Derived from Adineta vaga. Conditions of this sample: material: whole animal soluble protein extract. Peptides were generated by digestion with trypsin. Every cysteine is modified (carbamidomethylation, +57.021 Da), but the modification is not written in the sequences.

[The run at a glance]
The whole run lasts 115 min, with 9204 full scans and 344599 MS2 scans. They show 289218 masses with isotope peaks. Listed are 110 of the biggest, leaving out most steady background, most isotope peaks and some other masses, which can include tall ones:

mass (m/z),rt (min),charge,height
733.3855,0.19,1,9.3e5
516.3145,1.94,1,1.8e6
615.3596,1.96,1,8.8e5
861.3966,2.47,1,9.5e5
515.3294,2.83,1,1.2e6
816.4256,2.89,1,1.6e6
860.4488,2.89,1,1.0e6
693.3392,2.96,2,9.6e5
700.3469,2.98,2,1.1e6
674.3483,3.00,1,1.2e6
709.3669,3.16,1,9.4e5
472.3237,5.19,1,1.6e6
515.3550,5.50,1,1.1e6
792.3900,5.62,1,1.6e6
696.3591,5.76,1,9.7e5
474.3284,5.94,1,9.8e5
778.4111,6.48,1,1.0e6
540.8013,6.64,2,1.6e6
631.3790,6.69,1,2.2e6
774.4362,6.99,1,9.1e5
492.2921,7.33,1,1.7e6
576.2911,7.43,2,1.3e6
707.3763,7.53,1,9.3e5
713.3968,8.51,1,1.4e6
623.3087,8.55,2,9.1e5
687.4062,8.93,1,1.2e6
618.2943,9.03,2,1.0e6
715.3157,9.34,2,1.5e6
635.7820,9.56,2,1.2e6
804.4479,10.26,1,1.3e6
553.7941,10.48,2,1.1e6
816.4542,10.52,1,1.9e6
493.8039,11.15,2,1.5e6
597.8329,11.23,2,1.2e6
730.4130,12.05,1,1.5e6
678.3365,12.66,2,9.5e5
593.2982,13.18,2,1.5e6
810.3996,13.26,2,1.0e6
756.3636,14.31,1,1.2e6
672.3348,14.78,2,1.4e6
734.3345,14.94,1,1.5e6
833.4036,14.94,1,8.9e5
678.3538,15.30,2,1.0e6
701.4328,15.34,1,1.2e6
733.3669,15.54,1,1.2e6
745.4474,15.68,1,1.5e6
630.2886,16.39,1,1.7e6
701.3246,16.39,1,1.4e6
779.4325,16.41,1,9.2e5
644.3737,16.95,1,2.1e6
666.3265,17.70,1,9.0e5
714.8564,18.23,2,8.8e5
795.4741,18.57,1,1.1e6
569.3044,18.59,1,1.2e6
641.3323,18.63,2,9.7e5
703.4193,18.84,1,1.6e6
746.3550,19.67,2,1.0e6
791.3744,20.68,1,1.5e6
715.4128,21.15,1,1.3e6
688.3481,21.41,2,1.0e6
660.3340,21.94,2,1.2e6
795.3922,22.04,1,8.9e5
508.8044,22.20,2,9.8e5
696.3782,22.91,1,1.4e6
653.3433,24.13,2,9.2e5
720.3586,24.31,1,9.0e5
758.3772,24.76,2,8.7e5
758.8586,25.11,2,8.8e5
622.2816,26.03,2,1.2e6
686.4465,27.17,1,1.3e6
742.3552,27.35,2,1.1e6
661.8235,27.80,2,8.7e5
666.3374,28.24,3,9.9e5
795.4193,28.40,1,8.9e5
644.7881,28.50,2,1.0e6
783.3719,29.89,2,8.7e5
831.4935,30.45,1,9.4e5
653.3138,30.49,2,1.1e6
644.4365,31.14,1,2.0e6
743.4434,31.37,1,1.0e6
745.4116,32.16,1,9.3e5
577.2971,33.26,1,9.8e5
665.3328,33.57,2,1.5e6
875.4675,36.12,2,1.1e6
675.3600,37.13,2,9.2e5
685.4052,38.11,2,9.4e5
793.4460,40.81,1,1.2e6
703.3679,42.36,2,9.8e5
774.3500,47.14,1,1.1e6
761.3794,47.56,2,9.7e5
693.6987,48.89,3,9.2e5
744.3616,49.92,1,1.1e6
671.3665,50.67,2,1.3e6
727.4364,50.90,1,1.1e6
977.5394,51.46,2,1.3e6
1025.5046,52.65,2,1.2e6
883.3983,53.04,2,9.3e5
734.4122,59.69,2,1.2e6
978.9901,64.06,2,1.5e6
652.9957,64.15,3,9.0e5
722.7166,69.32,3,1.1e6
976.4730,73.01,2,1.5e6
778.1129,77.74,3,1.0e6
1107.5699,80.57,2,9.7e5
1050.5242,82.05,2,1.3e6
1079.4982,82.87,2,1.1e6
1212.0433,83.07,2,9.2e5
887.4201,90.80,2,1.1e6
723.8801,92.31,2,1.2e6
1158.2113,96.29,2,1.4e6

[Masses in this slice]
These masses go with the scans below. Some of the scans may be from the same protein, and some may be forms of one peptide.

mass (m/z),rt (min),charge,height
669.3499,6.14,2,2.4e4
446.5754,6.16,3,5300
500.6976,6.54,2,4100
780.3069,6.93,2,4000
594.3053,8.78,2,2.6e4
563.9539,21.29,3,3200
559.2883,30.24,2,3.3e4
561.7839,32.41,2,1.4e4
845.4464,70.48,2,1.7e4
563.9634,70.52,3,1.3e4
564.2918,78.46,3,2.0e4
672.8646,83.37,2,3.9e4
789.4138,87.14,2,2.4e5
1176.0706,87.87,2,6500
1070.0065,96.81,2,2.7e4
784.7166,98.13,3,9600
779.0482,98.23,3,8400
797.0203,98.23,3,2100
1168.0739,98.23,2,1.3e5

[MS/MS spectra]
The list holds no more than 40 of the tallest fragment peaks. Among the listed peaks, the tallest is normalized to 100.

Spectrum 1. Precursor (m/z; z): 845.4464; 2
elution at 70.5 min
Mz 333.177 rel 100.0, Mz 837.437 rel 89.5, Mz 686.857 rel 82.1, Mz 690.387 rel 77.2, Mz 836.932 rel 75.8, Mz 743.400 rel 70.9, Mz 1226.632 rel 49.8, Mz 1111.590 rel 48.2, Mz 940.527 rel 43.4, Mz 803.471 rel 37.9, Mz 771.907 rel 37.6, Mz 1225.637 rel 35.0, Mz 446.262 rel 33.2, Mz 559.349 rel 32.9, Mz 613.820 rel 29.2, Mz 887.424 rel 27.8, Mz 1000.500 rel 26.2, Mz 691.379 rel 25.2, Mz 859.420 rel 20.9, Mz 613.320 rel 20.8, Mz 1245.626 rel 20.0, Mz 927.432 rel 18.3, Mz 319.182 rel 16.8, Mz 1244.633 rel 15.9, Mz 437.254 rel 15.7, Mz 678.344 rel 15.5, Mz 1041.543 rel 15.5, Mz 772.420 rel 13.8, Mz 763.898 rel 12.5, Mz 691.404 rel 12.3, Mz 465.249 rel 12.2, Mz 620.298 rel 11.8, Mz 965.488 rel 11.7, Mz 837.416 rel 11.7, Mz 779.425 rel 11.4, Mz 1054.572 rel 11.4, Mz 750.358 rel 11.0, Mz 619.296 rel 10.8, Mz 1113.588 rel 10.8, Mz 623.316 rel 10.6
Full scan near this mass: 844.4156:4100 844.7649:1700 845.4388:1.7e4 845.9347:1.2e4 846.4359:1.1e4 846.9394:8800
Interpretation: FGIFNGNHIMLIGEK (confident, 99%)
What each peak is: 333.177 (y3+) | 446.262 (y4+) | 559.349 (y5+) | 690.387 (y6+) | 803.471 (y7+) | 940.527 (y8+) | 1054.572 (y9+) | 1111.590 (y10+) | 1225.637 (y11+) | 613.320 (y11++) | 686.857 (y12++) | 743.400 (y13++) | 771.907 (y14++) | 465.249 (b4+) | 750.358 (b7+) | 887.424 (b8+) | 1000.500 (b9+) | 1244.633 (b11+) | 678.344 (y12-NH3++) | 619.296 (b6-NH3+) | 437.254 (a4+) | 859.420 (a8+) | 836.932 (precursor-NH3++) | 613.820 (y11++ 13C) | 837.437 (precursor-NH3++ 13C) | 1226.632 (y11+ 13C) | 1245.626 (b11+ 13C)

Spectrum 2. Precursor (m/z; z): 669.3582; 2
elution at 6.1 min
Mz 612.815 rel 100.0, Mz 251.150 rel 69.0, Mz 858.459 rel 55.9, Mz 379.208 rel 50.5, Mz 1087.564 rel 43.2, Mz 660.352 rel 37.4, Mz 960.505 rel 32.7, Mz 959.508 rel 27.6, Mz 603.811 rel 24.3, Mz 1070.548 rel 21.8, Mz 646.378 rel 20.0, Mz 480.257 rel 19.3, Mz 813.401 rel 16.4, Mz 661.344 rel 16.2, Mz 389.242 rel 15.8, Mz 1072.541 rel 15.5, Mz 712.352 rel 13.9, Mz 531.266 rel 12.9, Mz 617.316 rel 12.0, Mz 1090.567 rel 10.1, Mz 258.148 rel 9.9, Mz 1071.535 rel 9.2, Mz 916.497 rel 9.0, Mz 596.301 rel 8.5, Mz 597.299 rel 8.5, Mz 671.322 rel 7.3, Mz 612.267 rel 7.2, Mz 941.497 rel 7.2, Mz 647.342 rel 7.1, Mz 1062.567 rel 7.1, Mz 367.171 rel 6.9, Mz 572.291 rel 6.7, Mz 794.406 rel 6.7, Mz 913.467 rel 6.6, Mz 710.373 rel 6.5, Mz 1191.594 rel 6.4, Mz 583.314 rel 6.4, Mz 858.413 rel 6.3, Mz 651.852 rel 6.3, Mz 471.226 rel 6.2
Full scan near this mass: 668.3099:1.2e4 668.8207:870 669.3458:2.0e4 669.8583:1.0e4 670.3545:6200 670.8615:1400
Interpretation: LHQTPDKELEK (confident, 99%)
What each peak is: 389.242 (y3+) | 646.378 (y5+) | 858.459 (y7+) | 959.508 (y8+) | 1087.564 (y9+) | 612.815 (y10++) | 251.150 (b2+) | 379.208 (b3+) | 480.257 (b4+) | 1062.567 (b9+) | 1191.594 (b10+) | 596.301 (b10++) | 258.148 (y2-H2O+) | 941.497 (y8-H2O+) | 1070.548 (y9-NH3+) | 603.811 (y10-H2O++) | 660.352 (precursor-H2O++) | 367.171 (HQT internal) | 583.314 (PDKEL internal) | 712.352 (PDKELE internal) | 960.505 (y8+ 13C)

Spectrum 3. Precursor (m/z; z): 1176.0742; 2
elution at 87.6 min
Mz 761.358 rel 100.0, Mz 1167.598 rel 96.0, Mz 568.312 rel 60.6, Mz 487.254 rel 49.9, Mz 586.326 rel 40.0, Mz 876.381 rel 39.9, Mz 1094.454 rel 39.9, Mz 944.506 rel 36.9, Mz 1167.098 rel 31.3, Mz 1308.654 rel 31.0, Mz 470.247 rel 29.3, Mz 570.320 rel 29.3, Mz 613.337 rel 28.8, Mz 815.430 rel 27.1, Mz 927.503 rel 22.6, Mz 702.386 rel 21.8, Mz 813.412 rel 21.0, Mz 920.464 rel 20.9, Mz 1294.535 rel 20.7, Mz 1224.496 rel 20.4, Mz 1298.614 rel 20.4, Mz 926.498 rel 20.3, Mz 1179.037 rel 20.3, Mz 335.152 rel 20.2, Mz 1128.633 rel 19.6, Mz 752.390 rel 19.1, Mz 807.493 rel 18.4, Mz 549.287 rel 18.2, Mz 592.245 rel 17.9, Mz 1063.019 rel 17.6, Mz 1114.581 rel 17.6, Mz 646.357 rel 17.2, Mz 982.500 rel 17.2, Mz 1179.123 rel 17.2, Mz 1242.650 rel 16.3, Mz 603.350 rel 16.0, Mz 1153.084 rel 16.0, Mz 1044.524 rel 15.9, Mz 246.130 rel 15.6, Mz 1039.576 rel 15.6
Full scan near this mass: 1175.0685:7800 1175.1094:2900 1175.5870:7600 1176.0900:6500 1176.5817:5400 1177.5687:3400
Interpretation: TYGPVLAELIAEM(+15.99)ADPDTICR (probable, 90%)
What each peak is: 335.152 (y2+) | 549.287 (y4+) | 761.358 (y6+) | 876.381 (y7+) | 1094.454 (y9+) | 1294.535 (y11+) | 702.386 (b7+) | 944.506 (b9+) | 1128.633 (b11+) | 613.337 (b6-H2O+) | 813.412 (b8-H2O+) | 926.498 (b9-H2O+) | 1039.576 (b10-H2O+) | 927.503 (b9-H2O+ 13C)

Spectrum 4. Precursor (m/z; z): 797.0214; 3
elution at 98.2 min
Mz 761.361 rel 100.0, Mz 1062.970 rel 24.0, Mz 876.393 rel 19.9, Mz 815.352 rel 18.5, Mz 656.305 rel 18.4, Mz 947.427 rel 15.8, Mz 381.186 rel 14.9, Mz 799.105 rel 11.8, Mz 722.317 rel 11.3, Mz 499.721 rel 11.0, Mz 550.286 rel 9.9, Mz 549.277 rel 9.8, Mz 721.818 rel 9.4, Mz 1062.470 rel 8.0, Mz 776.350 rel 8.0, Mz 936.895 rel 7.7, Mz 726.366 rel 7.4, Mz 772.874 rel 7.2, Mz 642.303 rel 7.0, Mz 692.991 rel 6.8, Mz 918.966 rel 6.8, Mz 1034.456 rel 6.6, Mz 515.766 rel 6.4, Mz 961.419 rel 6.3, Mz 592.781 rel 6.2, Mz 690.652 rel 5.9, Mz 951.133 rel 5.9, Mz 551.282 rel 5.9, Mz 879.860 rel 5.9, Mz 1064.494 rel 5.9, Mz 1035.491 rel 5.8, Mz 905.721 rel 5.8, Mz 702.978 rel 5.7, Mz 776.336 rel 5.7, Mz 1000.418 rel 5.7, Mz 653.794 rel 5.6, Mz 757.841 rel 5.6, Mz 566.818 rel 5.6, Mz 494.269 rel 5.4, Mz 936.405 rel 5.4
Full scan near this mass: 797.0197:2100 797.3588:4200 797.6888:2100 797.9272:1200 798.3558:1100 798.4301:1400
Interpretation: TYGPVLAELIAEM(+15.99)ADPDTICR, carrying a calcium ion in place of two protons (+37.947 Da) at an undetermined site (unlikely, 35%) or TYGP(+15.99)VLAELIAEMADPDTICR with a calcium ion in place of two protons (+37.947 Da) (unlocalised) (unlikely, 5%)
What each peak is (best match): 549.277 (y4+) | 761.361 (y6+) | 381.186 (y6++) | 876.393 (y7+) | 947.427 (y8+) | 879.860 (y15++) | 936.405 (y16++) | 1034.456 (y18++) | 1062.970 (y19++)

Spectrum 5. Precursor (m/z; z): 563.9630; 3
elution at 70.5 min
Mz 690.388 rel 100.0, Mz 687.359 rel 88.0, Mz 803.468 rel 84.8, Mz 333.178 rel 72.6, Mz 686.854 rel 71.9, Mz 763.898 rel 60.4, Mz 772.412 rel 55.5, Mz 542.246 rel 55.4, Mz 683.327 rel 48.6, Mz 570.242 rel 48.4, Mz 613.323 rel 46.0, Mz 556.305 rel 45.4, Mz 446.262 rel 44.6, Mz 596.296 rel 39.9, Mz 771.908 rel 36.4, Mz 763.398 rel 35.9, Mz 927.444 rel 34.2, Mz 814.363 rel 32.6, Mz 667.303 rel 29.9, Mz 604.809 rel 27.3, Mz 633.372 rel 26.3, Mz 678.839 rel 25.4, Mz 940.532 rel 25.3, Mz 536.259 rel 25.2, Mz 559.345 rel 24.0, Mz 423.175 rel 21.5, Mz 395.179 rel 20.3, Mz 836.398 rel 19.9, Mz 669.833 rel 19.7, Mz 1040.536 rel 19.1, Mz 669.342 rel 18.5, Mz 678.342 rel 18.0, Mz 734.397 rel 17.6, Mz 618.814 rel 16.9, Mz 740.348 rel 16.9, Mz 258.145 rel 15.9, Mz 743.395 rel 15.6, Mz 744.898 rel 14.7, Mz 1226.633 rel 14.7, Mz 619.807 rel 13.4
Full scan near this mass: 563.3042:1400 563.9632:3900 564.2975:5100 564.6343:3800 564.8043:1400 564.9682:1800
The same neutral mass as scan 1, in a different charge state and at about the same time. Recurring here: scan 1's y5+, y6+, y7+, y8+, y11++, y12++, y13++ and y14++.
Interpretation: FGIFNGNHIMLIGEK (confident, 99%)
What each peak is: 333.178 (y3+) | 446.262 (y4+) | 559.345 (y5+) | 690.388 (y6+) | 803.468 (y7+) | 940.532 (y8+) | 556.305 (y10++) | 613.323 (y11++) | 686.854 (y12++) | 743.395 (y13++) | 771.908 (y14++) | 258.145 (y2-H2O+) | 604.809 (y11-NH3++) | 678.342 (y12-NH3++) | 734.397 (y13-H2O++) | 1226.633 (b11-H2O+) | 763.398 (b14-H2O++) | 423.175 (NGNH internal) | 678.839 (y12-NH3++ 13C) | 687.359 (y12++ 13C) | 763.898 (b14-H2O++ 13C) | 772.412 (y14++ 13C)

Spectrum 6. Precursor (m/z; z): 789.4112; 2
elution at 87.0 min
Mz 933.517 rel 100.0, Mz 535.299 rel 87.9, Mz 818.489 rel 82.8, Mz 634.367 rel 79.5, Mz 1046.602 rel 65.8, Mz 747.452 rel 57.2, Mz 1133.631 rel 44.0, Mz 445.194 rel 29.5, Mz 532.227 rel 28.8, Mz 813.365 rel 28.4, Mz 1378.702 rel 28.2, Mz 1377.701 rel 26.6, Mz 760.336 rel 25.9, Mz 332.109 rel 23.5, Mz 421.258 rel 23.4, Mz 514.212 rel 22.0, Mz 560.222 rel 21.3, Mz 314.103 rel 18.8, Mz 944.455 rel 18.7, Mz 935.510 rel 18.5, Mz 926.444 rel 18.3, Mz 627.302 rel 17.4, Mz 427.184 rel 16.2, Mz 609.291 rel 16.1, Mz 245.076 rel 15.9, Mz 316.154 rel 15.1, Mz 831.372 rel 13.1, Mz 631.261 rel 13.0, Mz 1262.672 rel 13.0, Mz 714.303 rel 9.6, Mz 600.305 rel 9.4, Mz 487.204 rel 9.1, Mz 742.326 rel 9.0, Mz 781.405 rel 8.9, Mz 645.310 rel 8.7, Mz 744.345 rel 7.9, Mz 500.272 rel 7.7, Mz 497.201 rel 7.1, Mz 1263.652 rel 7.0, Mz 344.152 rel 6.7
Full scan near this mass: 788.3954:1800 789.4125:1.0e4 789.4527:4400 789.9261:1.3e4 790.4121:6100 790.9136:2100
Interpretation: TVDESLS(+27.99)ALVNFVR (likely, 80%)
What each peak is: 421.258 (y3+) | 535.299 (y4+) | 634.367 (y5+) | 747.452 (y6+) | 818.489 (y7+) | 933.517 (y8+) | 1046.602 (y9+) | 1133.631 (y10+) | 1262.672 (y11+) | 1377.701 (y12+) | 316.154 (b3+) | 445.194 (b4+) | 532.227 (b5+) | 645.310 (b6+) | 760.336 (b7+) | 831.372 (b8+) | 944.455 (b9+) | 427.184 (b4-H2O+) | 514.212 (b5-H2O+) | 627.302 (b6-H2O+) | 742.326 (b7-H2O+) | 813.365 (b8-H2O+) | 926.444 (b9-H2O+) | 245.076 (DE internal) | 332.109 (DES internal) | 1378.702 (y12+ 13C)

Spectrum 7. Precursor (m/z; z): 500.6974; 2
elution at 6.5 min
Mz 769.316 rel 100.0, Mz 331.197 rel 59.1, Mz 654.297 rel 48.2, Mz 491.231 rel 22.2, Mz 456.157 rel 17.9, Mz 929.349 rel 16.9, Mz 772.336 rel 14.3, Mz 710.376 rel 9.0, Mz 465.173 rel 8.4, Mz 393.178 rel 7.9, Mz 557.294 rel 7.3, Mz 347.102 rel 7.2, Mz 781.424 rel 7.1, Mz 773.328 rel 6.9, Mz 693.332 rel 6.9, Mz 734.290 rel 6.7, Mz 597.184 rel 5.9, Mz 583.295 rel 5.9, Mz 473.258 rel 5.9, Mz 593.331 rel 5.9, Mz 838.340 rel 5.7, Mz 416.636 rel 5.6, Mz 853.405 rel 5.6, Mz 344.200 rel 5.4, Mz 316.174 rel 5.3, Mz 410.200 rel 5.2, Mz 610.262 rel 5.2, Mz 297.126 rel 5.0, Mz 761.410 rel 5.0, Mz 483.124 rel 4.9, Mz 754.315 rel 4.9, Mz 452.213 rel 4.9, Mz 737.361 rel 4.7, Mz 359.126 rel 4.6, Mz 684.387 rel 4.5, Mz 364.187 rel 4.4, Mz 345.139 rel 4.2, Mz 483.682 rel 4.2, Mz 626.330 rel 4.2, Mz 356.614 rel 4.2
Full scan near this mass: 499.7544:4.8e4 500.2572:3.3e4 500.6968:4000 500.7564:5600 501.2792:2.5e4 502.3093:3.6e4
Interpretation: ACDYCPSK (confident, 99%)
What each peak is: 331.197 (y3+) | 491.231 (y4+) | 654.297 (y5+) | 769.316 (y6+) | 929.349 (y7+) | 465.173 (y7++) | 347.102 (b3+)

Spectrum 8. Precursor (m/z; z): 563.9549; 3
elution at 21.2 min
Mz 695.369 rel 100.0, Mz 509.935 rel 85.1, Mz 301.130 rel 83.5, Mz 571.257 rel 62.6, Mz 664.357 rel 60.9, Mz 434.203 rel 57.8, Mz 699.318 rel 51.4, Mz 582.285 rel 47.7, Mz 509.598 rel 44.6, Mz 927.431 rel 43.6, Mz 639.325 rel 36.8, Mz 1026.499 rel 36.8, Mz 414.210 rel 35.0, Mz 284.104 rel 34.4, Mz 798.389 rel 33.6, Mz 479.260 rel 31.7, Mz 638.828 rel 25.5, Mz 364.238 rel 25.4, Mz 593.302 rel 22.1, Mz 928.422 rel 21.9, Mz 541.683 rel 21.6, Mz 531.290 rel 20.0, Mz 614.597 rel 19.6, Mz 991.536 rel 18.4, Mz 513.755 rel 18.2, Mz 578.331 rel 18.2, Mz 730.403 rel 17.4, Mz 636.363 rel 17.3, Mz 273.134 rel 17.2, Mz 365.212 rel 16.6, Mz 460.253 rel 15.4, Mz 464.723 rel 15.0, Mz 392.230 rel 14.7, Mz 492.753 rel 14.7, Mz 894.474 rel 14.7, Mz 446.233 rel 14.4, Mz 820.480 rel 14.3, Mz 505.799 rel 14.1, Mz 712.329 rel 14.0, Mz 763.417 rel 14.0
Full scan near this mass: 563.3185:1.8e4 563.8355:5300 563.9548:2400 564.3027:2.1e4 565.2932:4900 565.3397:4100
Interpretation: YHILHVEVQHGSDR (confident, 99%)
What each peak is: 434.203 (y4+) | 571.257 (y5+) | 699.318 (y6+) | 798.389 (y7+) | 927.431 (y8+) | 1026.499 (y9+) | 513.755 (y9++) | 582.285 (y10++) | 638.828 (y11++) | 695.369 (y12++) | 509.598 (y13+++) | 301.130 (b2+) | 414.210 (b3+) | 664.357 (b5+) | 763.417 (b6+) | 991.536 (b8+) | 273.134 (a2+) | 636.363 (a5+) | 364.238 (HIL internal) | 479.260 (LHVE internal) | 639.325 (y11++ 13C)

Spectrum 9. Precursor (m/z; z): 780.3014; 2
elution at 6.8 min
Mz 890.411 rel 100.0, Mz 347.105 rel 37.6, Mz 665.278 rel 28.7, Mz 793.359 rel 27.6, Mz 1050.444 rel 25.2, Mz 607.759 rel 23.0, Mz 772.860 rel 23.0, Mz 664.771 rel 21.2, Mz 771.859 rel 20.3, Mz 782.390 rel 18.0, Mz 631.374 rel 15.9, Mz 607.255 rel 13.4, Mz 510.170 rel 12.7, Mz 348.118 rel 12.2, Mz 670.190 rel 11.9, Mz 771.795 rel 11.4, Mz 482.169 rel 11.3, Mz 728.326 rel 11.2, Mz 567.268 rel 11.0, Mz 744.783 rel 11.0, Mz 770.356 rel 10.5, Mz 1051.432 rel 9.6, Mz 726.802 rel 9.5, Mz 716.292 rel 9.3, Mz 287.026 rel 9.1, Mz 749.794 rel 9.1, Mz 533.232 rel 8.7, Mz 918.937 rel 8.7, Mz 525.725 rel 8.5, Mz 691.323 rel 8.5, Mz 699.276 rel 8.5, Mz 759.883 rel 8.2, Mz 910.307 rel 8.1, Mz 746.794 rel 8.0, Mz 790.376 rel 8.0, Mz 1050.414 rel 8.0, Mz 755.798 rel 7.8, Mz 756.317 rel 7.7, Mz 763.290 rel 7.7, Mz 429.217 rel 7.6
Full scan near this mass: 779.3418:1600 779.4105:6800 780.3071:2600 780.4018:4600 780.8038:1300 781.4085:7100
Against scan 7, this peptide measures about 559.21 Da heavier. Shared peaks include that scan's b3+. Shifted by that mass, divided by the ion's charge: that scan's y3+ to 890.411 (y7+ here), y4+ to 1050.444 (y8+ here), y7++ to 744.783 (y11++ here).
Interpretation: ACDYCPSKDQCR (confident, 99%)
What each peak is: 793.359 (y6+) | 890.411 (y7+) | 1050.444 (y8+) | 525.725 (y8++) | 607.255 (y9++) | 664.771 (y10++) | 744.783 (y11++) | 347.105 (b3+) | 510.170 (b4+) | 670.190 (b5+) | 482.169 (a4+) | 771.795 (precursor-NH3++) | 665.278 (y10++ 13C)

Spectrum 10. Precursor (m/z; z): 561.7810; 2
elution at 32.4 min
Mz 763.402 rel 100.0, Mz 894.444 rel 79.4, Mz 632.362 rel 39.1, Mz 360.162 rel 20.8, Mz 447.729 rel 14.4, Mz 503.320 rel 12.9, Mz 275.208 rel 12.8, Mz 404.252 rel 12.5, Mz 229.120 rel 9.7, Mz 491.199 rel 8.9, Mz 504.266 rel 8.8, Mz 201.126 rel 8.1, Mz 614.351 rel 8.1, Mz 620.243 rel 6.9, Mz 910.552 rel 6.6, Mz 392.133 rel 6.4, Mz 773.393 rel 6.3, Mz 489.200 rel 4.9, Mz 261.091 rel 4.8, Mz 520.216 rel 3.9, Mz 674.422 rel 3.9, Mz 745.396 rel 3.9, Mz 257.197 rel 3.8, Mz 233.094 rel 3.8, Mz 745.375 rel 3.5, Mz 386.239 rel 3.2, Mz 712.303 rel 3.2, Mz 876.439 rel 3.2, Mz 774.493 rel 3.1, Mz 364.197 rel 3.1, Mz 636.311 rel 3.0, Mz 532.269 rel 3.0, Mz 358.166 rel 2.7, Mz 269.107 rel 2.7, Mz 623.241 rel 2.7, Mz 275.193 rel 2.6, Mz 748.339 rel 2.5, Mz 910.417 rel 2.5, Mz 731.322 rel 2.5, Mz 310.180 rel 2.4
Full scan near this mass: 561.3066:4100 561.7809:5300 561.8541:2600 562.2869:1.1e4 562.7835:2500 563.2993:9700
Interpretation: DLMMEVEKK (confident, 99%)
What each peak is: 275.208 (y2+) | 404.252 (y3+) | 503.320 (y4+) | 632.362 (y5+) | 763.402 (y6+) | 894.444 (y7+) | 447.729 (y7++) | 504.266 (y8++) | 229.120 (b2+) | 360.162 (b3+) | 491.199 (b4+) | 620.243 (b5+) | 257.197 (y2-H2O+) | 386.239 (y3-H2O+) | 614.351 (y5-H2O+) | 745.396 (y6-H2O+) | 876.439 (y7-H2O+) | 201.126 (a2+) | 233.094 (ME-CO internal) | 261.091 (ME internal) | 392.133 (MME internal) | 489.200 (MEVE internal)

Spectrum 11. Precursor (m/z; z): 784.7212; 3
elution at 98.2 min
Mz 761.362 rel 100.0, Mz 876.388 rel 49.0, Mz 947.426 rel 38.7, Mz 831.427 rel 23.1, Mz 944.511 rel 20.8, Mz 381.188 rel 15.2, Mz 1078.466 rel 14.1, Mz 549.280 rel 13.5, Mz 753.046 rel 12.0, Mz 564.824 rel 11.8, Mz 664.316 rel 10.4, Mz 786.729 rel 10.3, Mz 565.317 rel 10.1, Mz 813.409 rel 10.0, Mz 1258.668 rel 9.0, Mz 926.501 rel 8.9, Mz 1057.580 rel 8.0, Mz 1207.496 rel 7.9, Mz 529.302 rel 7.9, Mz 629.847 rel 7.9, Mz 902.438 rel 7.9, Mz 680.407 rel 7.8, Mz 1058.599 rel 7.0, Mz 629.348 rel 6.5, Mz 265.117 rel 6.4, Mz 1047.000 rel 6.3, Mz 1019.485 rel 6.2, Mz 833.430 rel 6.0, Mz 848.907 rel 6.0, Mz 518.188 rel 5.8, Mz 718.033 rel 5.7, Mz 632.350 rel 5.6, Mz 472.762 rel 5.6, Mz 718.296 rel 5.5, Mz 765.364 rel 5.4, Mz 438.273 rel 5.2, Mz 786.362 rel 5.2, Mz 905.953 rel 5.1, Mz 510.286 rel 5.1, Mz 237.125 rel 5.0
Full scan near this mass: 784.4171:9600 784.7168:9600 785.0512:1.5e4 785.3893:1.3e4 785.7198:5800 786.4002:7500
Interpretation: TYGPVLAELIAEM(+15.99)ADPDTICR via the M+1 peak (probable, 90%)
What each peak is: 549.280 (y4+) | 664.316 (y5+) | 761.362 (y6+) | 381.188 (y6++) | 876.388 (y7+) | 947.426 (y8+) | 265.117 (b2+) | 831.427 (b8+) | 944.511 (b9+) | 1057.580 (b10+) | 813.409 (b8-H2O+) | 926.501 (b9-H2O+) | 237.125 (a2+)

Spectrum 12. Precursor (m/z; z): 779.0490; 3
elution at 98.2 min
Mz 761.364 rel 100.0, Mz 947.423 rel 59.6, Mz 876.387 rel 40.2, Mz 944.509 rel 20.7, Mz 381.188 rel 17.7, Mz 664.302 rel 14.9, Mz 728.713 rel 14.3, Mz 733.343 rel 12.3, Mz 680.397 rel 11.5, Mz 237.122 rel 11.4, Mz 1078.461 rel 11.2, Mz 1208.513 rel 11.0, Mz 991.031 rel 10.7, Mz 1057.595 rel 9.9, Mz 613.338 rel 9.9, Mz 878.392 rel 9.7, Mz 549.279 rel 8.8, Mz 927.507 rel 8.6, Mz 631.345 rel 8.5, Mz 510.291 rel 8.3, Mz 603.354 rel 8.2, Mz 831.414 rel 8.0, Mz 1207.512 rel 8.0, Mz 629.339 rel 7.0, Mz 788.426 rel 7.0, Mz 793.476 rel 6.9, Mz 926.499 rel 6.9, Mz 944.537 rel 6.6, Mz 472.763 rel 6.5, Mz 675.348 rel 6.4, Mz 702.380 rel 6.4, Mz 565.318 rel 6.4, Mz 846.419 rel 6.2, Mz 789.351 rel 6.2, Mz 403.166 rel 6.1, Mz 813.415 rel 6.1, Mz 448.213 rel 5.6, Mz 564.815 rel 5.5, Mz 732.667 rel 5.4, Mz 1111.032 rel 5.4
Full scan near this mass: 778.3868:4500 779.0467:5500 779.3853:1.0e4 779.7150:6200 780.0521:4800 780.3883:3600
Compared with scan 3, this peptide measures about 16.01 Da lighter. Recurring here: scan 3's b7+, b9+, y4+, y6+ and y7+. Shifted by that mass: scan 3's y9+ to 1078.461.
Interpretation: TYGPVLAELIAEMADPDTICR (confident, 99%)
What each peak is: 549.279 (y4+) | 664.302 (y5+) | 761.364 (y6+) | 381.188 (y6++) | 876.387 (y7+) | 947.423 (y8+) | 1078.461 (y9+) | 1207.512 (y10+) | 631.345 (b6+) | 702.380 (b7+) | 831.414 (b8+) | 944.509 (b9+) | 1057.595 (b10+) | 613.338 (b6-H2O+) | 813.415 (b8-H2O+) | 926.499 (b9-H2O+) | 237.122 (a2+) | 403.166 (AEMA internal) | 510.291 (PVLAE internal) | 1208.513 (y10+ 13C)

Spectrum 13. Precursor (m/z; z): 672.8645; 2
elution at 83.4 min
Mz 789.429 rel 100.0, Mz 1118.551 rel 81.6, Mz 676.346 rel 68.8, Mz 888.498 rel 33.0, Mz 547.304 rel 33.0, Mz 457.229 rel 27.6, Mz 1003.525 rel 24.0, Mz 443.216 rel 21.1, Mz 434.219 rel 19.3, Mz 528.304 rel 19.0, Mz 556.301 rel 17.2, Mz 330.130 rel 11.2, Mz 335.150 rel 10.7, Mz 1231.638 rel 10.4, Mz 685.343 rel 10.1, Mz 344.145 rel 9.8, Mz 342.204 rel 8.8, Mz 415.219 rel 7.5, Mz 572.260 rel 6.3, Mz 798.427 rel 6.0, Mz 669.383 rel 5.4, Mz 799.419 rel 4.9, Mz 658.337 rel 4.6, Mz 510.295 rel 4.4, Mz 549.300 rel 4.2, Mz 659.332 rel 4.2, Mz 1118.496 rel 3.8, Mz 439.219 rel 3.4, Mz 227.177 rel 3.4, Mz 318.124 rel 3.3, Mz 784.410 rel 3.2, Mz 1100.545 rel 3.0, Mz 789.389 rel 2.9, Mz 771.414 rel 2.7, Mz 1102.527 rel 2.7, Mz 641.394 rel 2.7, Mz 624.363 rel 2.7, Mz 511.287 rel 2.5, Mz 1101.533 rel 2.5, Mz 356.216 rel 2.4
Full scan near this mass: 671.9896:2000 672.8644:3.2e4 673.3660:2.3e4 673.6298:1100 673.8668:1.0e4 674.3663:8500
Interpretation: LIDDVLELVCR (confident, 99%)
What each peak is: 335.150 (y2+) | 434.219 (y3+) | 547.304 (y4+) | 676.346 (y5+) | 789.429 (y6+) | 888.498 (y7+) | 1003.525 (y8+) | 1118.551 (y9+) | 1231.638 (y10+) | 227.177 (b2+) | 342.204 (b3+) | 457.229 (b4+) | 556.301 (b5+) | 669.383 (b6+) | 798.427 (b7+) | 318.124 (y2-NH3+) | 658.337 (y5-H2O+) | 771.414 (y6-H2O+) | 1100.545 (y9-H2O+) | 1101.533 (y9-NH3+) | 439.219 (b4-H2O+) | 528.304 (a5+) | 330.130 (DDV internal) | 344.145 (IDD internal) | 356.216 (LEL internal) | 443.216 (IDDV internal) | 1102.527 (y9-NH3+ 13C)

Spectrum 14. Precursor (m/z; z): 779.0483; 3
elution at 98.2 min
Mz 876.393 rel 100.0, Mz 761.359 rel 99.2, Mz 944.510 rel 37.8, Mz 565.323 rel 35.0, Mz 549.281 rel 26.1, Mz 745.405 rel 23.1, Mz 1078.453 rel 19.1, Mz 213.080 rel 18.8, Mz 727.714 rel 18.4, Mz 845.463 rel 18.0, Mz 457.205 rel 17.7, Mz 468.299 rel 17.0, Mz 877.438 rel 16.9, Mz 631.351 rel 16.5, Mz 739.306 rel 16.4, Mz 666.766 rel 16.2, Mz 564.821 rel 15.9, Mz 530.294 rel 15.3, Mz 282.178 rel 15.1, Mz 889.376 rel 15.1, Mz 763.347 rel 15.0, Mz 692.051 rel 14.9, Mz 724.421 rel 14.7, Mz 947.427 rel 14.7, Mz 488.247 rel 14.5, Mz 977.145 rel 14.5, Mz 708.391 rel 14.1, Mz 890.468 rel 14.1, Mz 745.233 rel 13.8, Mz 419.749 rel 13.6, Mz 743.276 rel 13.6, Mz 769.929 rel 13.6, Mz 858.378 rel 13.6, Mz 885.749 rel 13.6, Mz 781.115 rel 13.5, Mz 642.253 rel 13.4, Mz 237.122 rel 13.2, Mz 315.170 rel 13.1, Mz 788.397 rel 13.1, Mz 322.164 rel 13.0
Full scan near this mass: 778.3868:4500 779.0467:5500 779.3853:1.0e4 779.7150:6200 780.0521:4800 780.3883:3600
The same precursor as scan 12 and at about the same time. Recurring here: that scan's b6+, b9+, y4+, y6+, y7+, y8+ and y9+.
Interpretation: TYGPVLAELIAEMADPDTICR (probable, 90%)
What each peak is: 549.281 (y4+) | 761.359 (y6+) | 876.393 (y7+) | 947.427 (y8+) | 1078.453 (y9+) | 631.351 (b6+) | 944.510 (b9+) | 858.378 (y7-H2O+) | 237.122 (a2+)

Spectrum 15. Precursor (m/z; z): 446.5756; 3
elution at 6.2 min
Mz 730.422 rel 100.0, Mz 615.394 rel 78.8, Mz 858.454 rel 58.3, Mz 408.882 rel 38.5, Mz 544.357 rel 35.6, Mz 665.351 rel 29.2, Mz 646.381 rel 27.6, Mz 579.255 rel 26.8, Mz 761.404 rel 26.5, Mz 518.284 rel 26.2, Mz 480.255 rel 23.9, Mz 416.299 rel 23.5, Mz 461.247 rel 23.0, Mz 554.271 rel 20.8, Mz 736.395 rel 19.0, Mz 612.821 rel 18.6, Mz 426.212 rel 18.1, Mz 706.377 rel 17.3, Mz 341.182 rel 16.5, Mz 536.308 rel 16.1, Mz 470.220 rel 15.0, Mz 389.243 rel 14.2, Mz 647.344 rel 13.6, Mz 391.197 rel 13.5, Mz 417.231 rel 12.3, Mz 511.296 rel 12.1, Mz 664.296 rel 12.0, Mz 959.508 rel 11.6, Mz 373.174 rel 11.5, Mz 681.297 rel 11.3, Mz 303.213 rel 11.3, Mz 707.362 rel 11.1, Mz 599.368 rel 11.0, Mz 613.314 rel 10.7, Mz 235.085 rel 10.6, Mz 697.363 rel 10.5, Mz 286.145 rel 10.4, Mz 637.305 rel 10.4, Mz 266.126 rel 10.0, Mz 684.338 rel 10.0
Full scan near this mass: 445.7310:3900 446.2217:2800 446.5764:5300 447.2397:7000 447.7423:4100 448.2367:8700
The same neutral mass as scan 2, in a different charge state and at about the same time. Shared peaks include that scan's b4+, y3+, y5+, y7+, y8+ and y10++.
Interpretation: LHQTPDKELEK (confident, 99%)
What each peak is: 389.243 (y3+) | 518.284 (y4+) | 646.381 (y5+) | 761.404 (y6+) | 858.454 (y7+) | 959.508 (y8+) | 612.821 (y10++) | 408.882 (y10+++) | 480.255 (b4+) | 341.182 (PDK internal) | 373.174 (DKE internal)

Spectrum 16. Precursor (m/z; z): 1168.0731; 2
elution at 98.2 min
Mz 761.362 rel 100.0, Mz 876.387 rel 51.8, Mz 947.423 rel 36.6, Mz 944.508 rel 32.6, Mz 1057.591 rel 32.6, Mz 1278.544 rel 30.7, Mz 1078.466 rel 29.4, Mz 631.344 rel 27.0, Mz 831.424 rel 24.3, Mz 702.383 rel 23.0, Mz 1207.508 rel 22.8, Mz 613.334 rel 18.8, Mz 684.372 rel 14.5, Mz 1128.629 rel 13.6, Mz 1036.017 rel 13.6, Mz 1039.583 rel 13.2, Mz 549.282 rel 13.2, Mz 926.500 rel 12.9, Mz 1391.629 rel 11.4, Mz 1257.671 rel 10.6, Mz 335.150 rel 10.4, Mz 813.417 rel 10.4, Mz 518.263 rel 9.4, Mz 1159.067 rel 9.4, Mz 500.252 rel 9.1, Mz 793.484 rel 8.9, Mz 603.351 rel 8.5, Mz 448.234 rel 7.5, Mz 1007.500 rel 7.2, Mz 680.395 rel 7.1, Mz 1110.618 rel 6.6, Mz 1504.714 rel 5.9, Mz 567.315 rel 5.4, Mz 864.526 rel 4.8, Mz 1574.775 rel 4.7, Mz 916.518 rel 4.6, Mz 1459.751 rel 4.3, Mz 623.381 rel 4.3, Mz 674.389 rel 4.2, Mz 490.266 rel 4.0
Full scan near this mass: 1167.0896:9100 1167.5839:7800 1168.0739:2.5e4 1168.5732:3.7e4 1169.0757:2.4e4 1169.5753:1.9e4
Same neutral mass as scan 12, at another charge and at about the same time. Shared peaks include scan 12's b9+, b10+, y4+, y6+, y7+, y8+, y9+ and y10+.
Interpretation: TYGPVLAELIAEMADPDTICR (confident, 99%)
What each peak is: 335.150 (y2+) | 448.234 (y3+) | 549.282 (y4+) | 761.362 (y6+) | 876.387 (y7+) | 947.423 (y8+) | 1078.466 (y9+) | 1207.508 (y10+) | 1278.544 (y11+) | 1391.629 (y12+) | 1504.714 (y13+) | 1007.500 (y18++) | 1036.017 (y19++) | 518.263 (b5+) | 631.344 (b6+) | 702.383 (b7+) | 831.424 (b8+) | 944.508 (b9+) | 1057.591 (b10+) | 1128.629 (b11+) | 1257.671 (b12+) | 1459.751 (b14+) | 1574.775 (b15+) | 500.252 (b5-H2O+) | 613.334 (b6-H2O+) | 684.372 (b7-H2O+) | 813.417 (b8-H2O+) | 926.500 (b9-H2O+) | 1039.583 (b10-H2O+) | 1110.618 (b11-H2O+) | 490.266 (a5+) | 603.351 (a6+) | 674.389 (a7+) | 916.518 (a9+) | 1159.067 (precursor-H2O++)

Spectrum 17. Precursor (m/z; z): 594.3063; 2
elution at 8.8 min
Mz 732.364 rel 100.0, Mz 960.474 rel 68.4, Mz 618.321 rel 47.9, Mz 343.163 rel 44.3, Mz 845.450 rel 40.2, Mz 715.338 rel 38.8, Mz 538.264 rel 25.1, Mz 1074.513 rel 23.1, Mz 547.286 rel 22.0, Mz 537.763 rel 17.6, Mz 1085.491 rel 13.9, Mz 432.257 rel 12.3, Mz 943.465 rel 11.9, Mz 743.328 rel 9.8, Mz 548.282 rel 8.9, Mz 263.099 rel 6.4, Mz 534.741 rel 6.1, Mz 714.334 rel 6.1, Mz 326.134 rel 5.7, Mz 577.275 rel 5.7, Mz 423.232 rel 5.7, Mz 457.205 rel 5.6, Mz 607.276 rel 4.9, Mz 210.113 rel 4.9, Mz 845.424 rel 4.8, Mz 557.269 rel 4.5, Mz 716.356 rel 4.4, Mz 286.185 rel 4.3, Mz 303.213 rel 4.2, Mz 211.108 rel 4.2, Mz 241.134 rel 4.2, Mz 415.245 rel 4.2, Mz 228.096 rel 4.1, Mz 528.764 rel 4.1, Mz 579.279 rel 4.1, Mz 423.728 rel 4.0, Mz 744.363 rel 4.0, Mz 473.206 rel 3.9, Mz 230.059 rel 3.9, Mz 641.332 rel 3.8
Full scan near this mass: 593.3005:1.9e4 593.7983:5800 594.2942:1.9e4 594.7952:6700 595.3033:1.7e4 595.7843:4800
Interpretation: LNDLNADEKR (confident, 99%)
What each peak is: 303.213 (y2+) | 432.257 (y3+) | 547.286 (y4+) | 618.321 (y5+) | 732.364 (y6+) | 845.450 (y7+) | 423.232 (y7++) | 960.474 (y8+) | 1074.513 (y9+) | 537.763 (y9++) | 343.163 (b3+) | 641.332 (b6+) | 286.185 (y2-NH3+) | 715.338 (y6-NH3+) | 528.764 (y9-H2O++) | 211.108 (b2-NH3+) | 326.134 (b3-NH3+) | 457.205 (NDLN internal)

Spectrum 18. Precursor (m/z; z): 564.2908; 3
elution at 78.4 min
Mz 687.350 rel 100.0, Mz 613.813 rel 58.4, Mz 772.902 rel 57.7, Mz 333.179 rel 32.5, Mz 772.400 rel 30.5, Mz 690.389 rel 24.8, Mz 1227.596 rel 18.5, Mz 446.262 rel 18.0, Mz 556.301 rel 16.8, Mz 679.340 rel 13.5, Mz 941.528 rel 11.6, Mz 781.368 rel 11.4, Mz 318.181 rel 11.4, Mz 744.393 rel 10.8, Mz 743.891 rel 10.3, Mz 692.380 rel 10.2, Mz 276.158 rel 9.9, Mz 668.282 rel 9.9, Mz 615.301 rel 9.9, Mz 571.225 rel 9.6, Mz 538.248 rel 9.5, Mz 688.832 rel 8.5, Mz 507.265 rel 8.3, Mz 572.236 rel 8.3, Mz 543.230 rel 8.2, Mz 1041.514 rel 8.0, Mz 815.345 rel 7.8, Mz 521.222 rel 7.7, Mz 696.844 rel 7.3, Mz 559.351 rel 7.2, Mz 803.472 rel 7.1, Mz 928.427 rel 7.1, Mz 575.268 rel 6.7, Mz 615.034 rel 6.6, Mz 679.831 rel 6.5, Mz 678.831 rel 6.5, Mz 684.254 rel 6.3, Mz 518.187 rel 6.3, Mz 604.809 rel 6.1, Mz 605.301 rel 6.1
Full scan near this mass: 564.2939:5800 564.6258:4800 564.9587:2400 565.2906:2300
Compared with scan 1, the neutral mass is about 0.97 Da heavier. Shared peaks include scan 1's y3+, y4+, y5+, y6+ and y7+. Moved by the same mass, divided by the ion's charge: that scan's y11++ to 613.813, y12++ to 687.350, y13++ to 743.891, y14++ to 772.400.
Interpretation: FGIFN(+0.98)GNHIMLIGEK (confident, 98%)
What each peak is: 276.158 (y2+) | 333.179 (y3+) | 446.262 (y4+) | 559.351 (y5+) | 690.389 (y6+) | 803.472 (y7+) | 556.301 (y10++) | 613.813 (y11++) | 687.350 (y12++) | 743.891 (y13++) | 772.400 (y14++) | 318.181 (b3+) | 604.809 (y11-H2O++) | 605.301 (y11-NH3++) | 678.831 (y12-NH3++) | 1227.596 (b11-H2O+) | 744.393 (y13++ 13C)

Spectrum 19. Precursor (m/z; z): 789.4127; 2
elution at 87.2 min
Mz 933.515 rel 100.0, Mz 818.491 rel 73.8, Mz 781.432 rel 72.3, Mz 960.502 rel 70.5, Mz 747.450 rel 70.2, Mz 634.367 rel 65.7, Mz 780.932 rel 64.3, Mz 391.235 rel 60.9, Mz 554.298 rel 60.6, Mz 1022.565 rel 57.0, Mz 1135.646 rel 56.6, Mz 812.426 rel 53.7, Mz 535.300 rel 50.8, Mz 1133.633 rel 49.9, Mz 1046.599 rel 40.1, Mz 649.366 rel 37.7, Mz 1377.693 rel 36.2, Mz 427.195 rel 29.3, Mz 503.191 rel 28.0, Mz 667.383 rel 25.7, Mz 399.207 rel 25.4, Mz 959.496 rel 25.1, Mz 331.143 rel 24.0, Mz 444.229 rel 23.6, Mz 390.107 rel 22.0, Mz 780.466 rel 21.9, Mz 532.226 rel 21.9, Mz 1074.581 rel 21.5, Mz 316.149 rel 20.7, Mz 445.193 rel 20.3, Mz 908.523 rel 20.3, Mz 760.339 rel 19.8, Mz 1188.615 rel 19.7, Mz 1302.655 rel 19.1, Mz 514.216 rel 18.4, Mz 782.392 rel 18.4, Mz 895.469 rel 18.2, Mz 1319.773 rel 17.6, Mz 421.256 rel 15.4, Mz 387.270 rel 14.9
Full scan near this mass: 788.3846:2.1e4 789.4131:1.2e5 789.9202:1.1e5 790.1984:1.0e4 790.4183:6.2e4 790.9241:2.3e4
Interpretation: TVDESLS(+27.99)ALVNFVR (likely, 80%)
What each peak is: 421.256 (y3+) | 535.300 (y4+) | 634.367 (y5+) | 747.450 (y6+) | 818.491 (y7+) | 933.515 (y8+) | 1046.599 (y9+) | 1133.633 (y10+) | 1377.693 (y12+) | 316.149 (b3+) | 445.193 (b4+) | 532.226 (b5+) | 760.339 (b7+) | 514.216 (b5-H2O+)

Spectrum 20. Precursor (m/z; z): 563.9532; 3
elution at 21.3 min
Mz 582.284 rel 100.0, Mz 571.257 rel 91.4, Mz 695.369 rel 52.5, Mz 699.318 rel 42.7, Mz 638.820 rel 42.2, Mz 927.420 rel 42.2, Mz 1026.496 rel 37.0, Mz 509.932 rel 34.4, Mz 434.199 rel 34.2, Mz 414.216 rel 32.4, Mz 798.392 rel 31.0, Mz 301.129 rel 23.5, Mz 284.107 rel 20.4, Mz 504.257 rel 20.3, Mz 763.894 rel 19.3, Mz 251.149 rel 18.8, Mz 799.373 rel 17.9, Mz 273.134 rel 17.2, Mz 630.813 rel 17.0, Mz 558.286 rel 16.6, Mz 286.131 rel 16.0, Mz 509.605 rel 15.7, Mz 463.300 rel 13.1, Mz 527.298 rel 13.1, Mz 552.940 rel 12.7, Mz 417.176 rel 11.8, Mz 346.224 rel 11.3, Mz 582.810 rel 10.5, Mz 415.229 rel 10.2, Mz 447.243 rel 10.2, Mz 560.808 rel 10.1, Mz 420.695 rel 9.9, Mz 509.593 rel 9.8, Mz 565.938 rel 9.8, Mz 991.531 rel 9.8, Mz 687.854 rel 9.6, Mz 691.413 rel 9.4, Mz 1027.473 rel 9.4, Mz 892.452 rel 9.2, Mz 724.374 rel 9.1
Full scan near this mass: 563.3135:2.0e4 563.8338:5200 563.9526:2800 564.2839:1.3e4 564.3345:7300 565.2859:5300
Same precursor as scan 8 and at about the same time. Recurring here: that scan's y5+, y6+, y7+, y8+, y9+, y10++, y11++ and y12++.
Interpretation: YHILHVEVQHGSDR (confident, 99%)
What each peak is: 434.199 (y4+) | 571.257 (y5+) | 286.131 (y5++) | 699.318 (y6+) | 798.392 (y7+) | 927.420 (y8+) | 1026.496 (y9+) | 582.284 (y10++) | 638.820 (y11++) | 695.369 (y12++) | 763.894 (y13++) | 301.129 (b2+) | 414.216 (b3+) | 527.298 (b4+) | 892.452 (b7+) | 991.531 (b8+) | 417.176 (y4-NH3+) | 273.134 (a2+) | 558.286 (precursor-NH3+++) | 251.149 (HI internal) | 463.300 (ILHV internal)

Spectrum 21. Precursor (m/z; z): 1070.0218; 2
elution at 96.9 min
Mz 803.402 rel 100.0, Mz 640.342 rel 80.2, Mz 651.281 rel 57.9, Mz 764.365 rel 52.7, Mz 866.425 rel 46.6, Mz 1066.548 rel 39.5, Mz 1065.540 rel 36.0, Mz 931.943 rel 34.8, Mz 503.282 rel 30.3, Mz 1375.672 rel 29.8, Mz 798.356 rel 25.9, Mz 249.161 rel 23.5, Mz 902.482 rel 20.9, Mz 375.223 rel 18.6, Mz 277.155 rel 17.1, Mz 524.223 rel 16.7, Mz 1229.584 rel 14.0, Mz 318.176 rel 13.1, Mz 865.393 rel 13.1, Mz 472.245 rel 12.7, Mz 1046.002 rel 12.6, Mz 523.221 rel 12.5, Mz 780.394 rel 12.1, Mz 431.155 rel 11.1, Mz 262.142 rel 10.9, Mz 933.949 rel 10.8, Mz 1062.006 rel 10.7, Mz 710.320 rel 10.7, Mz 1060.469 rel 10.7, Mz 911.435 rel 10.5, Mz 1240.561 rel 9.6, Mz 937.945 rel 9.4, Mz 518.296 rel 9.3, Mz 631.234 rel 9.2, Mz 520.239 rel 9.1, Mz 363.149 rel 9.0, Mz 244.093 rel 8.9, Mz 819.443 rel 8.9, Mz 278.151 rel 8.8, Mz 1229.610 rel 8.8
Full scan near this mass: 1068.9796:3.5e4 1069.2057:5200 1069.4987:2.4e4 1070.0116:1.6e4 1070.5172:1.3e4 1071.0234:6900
Interpretation: YIMDQLFYYVYHQLDK (confident, 99%)
What each peak is: 262.142 (y2+) | 375.223 (y3+) | 503.282 (y4+) | 640.342 (y5+) | 803.402 (y6+) | 902.482 (y7+) | 1065.540 (y8+) | 1375.672 (y10+) | 866.425 (y13++) | 931.943 (y14++) | 277.155 (b2+) | 523.221 (b4+) | 651.281 (b5+) | 764.365 (b6+) | 911.435 (b7+) | 249.161 (a2+) | 244.093 (DQ internal) | 1066.548 (y8+ 13C)

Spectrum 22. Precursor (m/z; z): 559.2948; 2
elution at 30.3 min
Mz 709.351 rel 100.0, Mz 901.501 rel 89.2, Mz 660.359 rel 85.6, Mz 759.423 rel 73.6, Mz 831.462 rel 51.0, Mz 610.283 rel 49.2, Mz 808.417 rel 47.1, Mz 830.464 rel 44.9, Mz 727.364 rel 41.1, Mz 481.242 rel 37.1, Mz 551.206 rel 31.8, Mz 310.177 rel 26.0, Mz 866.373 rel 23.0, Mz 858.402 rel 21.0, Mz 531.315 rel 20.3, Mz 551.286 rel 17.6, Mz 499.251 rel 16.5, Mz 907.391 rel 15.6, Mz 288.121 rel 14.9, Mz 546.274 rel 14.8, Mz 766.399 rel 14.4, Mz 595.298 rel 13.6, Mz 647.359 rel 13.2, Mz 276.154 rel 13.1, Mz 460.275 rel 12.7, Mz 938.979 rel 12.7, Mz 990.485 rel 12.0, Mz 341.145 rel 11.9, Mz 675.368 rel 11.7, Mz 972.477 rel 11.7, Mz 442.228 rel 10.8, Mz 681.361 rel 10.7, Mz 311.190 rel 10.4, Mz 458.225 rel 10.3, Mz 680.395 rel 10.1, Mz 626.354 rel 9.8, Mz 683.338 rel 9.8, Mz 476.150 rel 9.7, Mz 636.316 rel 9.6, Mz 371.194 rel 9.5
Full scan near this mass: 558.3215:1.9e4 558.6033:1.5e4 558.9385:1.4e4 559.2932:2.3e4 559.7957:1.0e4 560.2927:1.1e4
Interpretation: SEAAVEAALEK (confident, 99%)
What each peak is: 276.154 (y2+) | 460.275 (y4+) | 531.315 (y5+) | 660.359 (y6+) | 759.423 (y7+) | 830.464 (y8+) | 901.501 (y9+) | 288.121 (b3+) | 458.225 (b5+) | 341.145 (b4-H2O+) | 371.194 (EAAV internal)

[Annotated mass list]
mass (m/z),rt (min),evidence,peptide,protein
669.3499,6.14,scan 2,LHQTPDKELEK,Ubiquitin-like domain-containing protein (A0A813X393)
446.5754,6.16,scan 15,LHQTPDKELEK,Ubiquitin-like domain-containing protein (A0A813X393)
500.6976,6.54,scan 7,ACDYCPSK,Proactivator polypeptide (A0A813Q2U4)
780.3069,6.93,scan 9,ACDYCPSKDQCR,Proactivator polypeptide (A0A813Q2U4)
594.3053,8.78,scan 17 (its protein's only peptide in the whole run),LNDLNADEKR,Alanine racemase (A0A813Z0T3) (rests on one peptide)
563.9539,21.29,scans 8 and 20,YHILHVEVQHGSDR,Ubiquitin-like domain-containing protein (A0A813X393)
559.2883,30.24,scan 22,SEAAVEAALEK,Proactivator polypeptide (A0A813Q2U4)
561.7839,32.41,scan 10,DLMMEVEKK,Ubiquitin-like domain-containing protein (A0A813X393)
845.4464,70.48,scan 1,FGIFNGNHIMLIGEK,Ubiquitin-like domain-containing protein (A0A813X393)
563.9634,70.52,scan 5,FGIFNGNHIMLIGEK,Ubiquitin-like domain-containing protein (A0A813X393)
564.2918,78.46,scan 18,FGIFN(+0.98)GNHIMLIGEK,Ubiquitin-like domain-containing protein (A0A813X393)
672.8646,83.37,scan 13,LIDDVLELVCR,Ubiquitin-like domain-containing protein (A0A813X393)
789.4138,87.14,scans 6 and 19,TVDESLS(+27.99)ALVNFVR (uncertain),"Proactivator polypeptide (A0A813Q2U4), if the peptide is right"
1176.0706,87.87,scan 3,TYGPVLAELIAEM(+15.99)ADPDTICR,Proactivator polypeptide (A0A813Q2U4)
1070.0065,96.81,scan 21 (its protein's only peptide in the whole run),YIMDQLFYYVYHQLDK,CRAL-TRIO domain-containing protein (A0A814KQ88) (rests on one peptide)
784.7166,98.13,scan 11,TYGPVLAELIAEM(+15.99)ADPDTICR via the M+1 peak,Proactivator polypeptide (A0A813Q2U4)
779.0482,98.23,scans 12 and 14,TYGPVLAELIAEMADPDTICR,Proactivator polypeptide (A0A813Q2U4)
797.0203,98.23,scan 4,"TYGPVLAELIAEM(+15.99)ADPDTICR plus a calcium ion in place of two protons (+37.947 Da), site not determined (only a guess)","Proactivator polypeptide (A0A813Q2U4), if the peptide is right"
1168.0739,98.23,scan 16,TYGPVLAELIAEMADPDTICR,Proactivator polypeptide (A0A813Q2U4)

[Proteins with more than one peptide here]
- Scans 1, 2, 5, 8, 10, 13, 15, 18 and 20: 5 peptides of Ubiquitin-like domain-containing protein (EDS130_LOCUS7889, A0A813X393, Adineta ricciae). These scans cover residues 26-39, 54-62, 79-104 and 125-135 of its 215 residues.
- Scans 3, 7, 9, 11, 12, 14, 16 and 22: 4 peptides of Proactivator polypeptide (EDS130_LOCUS2813, A0A813Q2U4, Adineta ricciae). These scans cover residues 1472-1483, 1795-1805 and 1824-1844 of its 2026 residues. Scans 4, 6 and 19 may belong here too.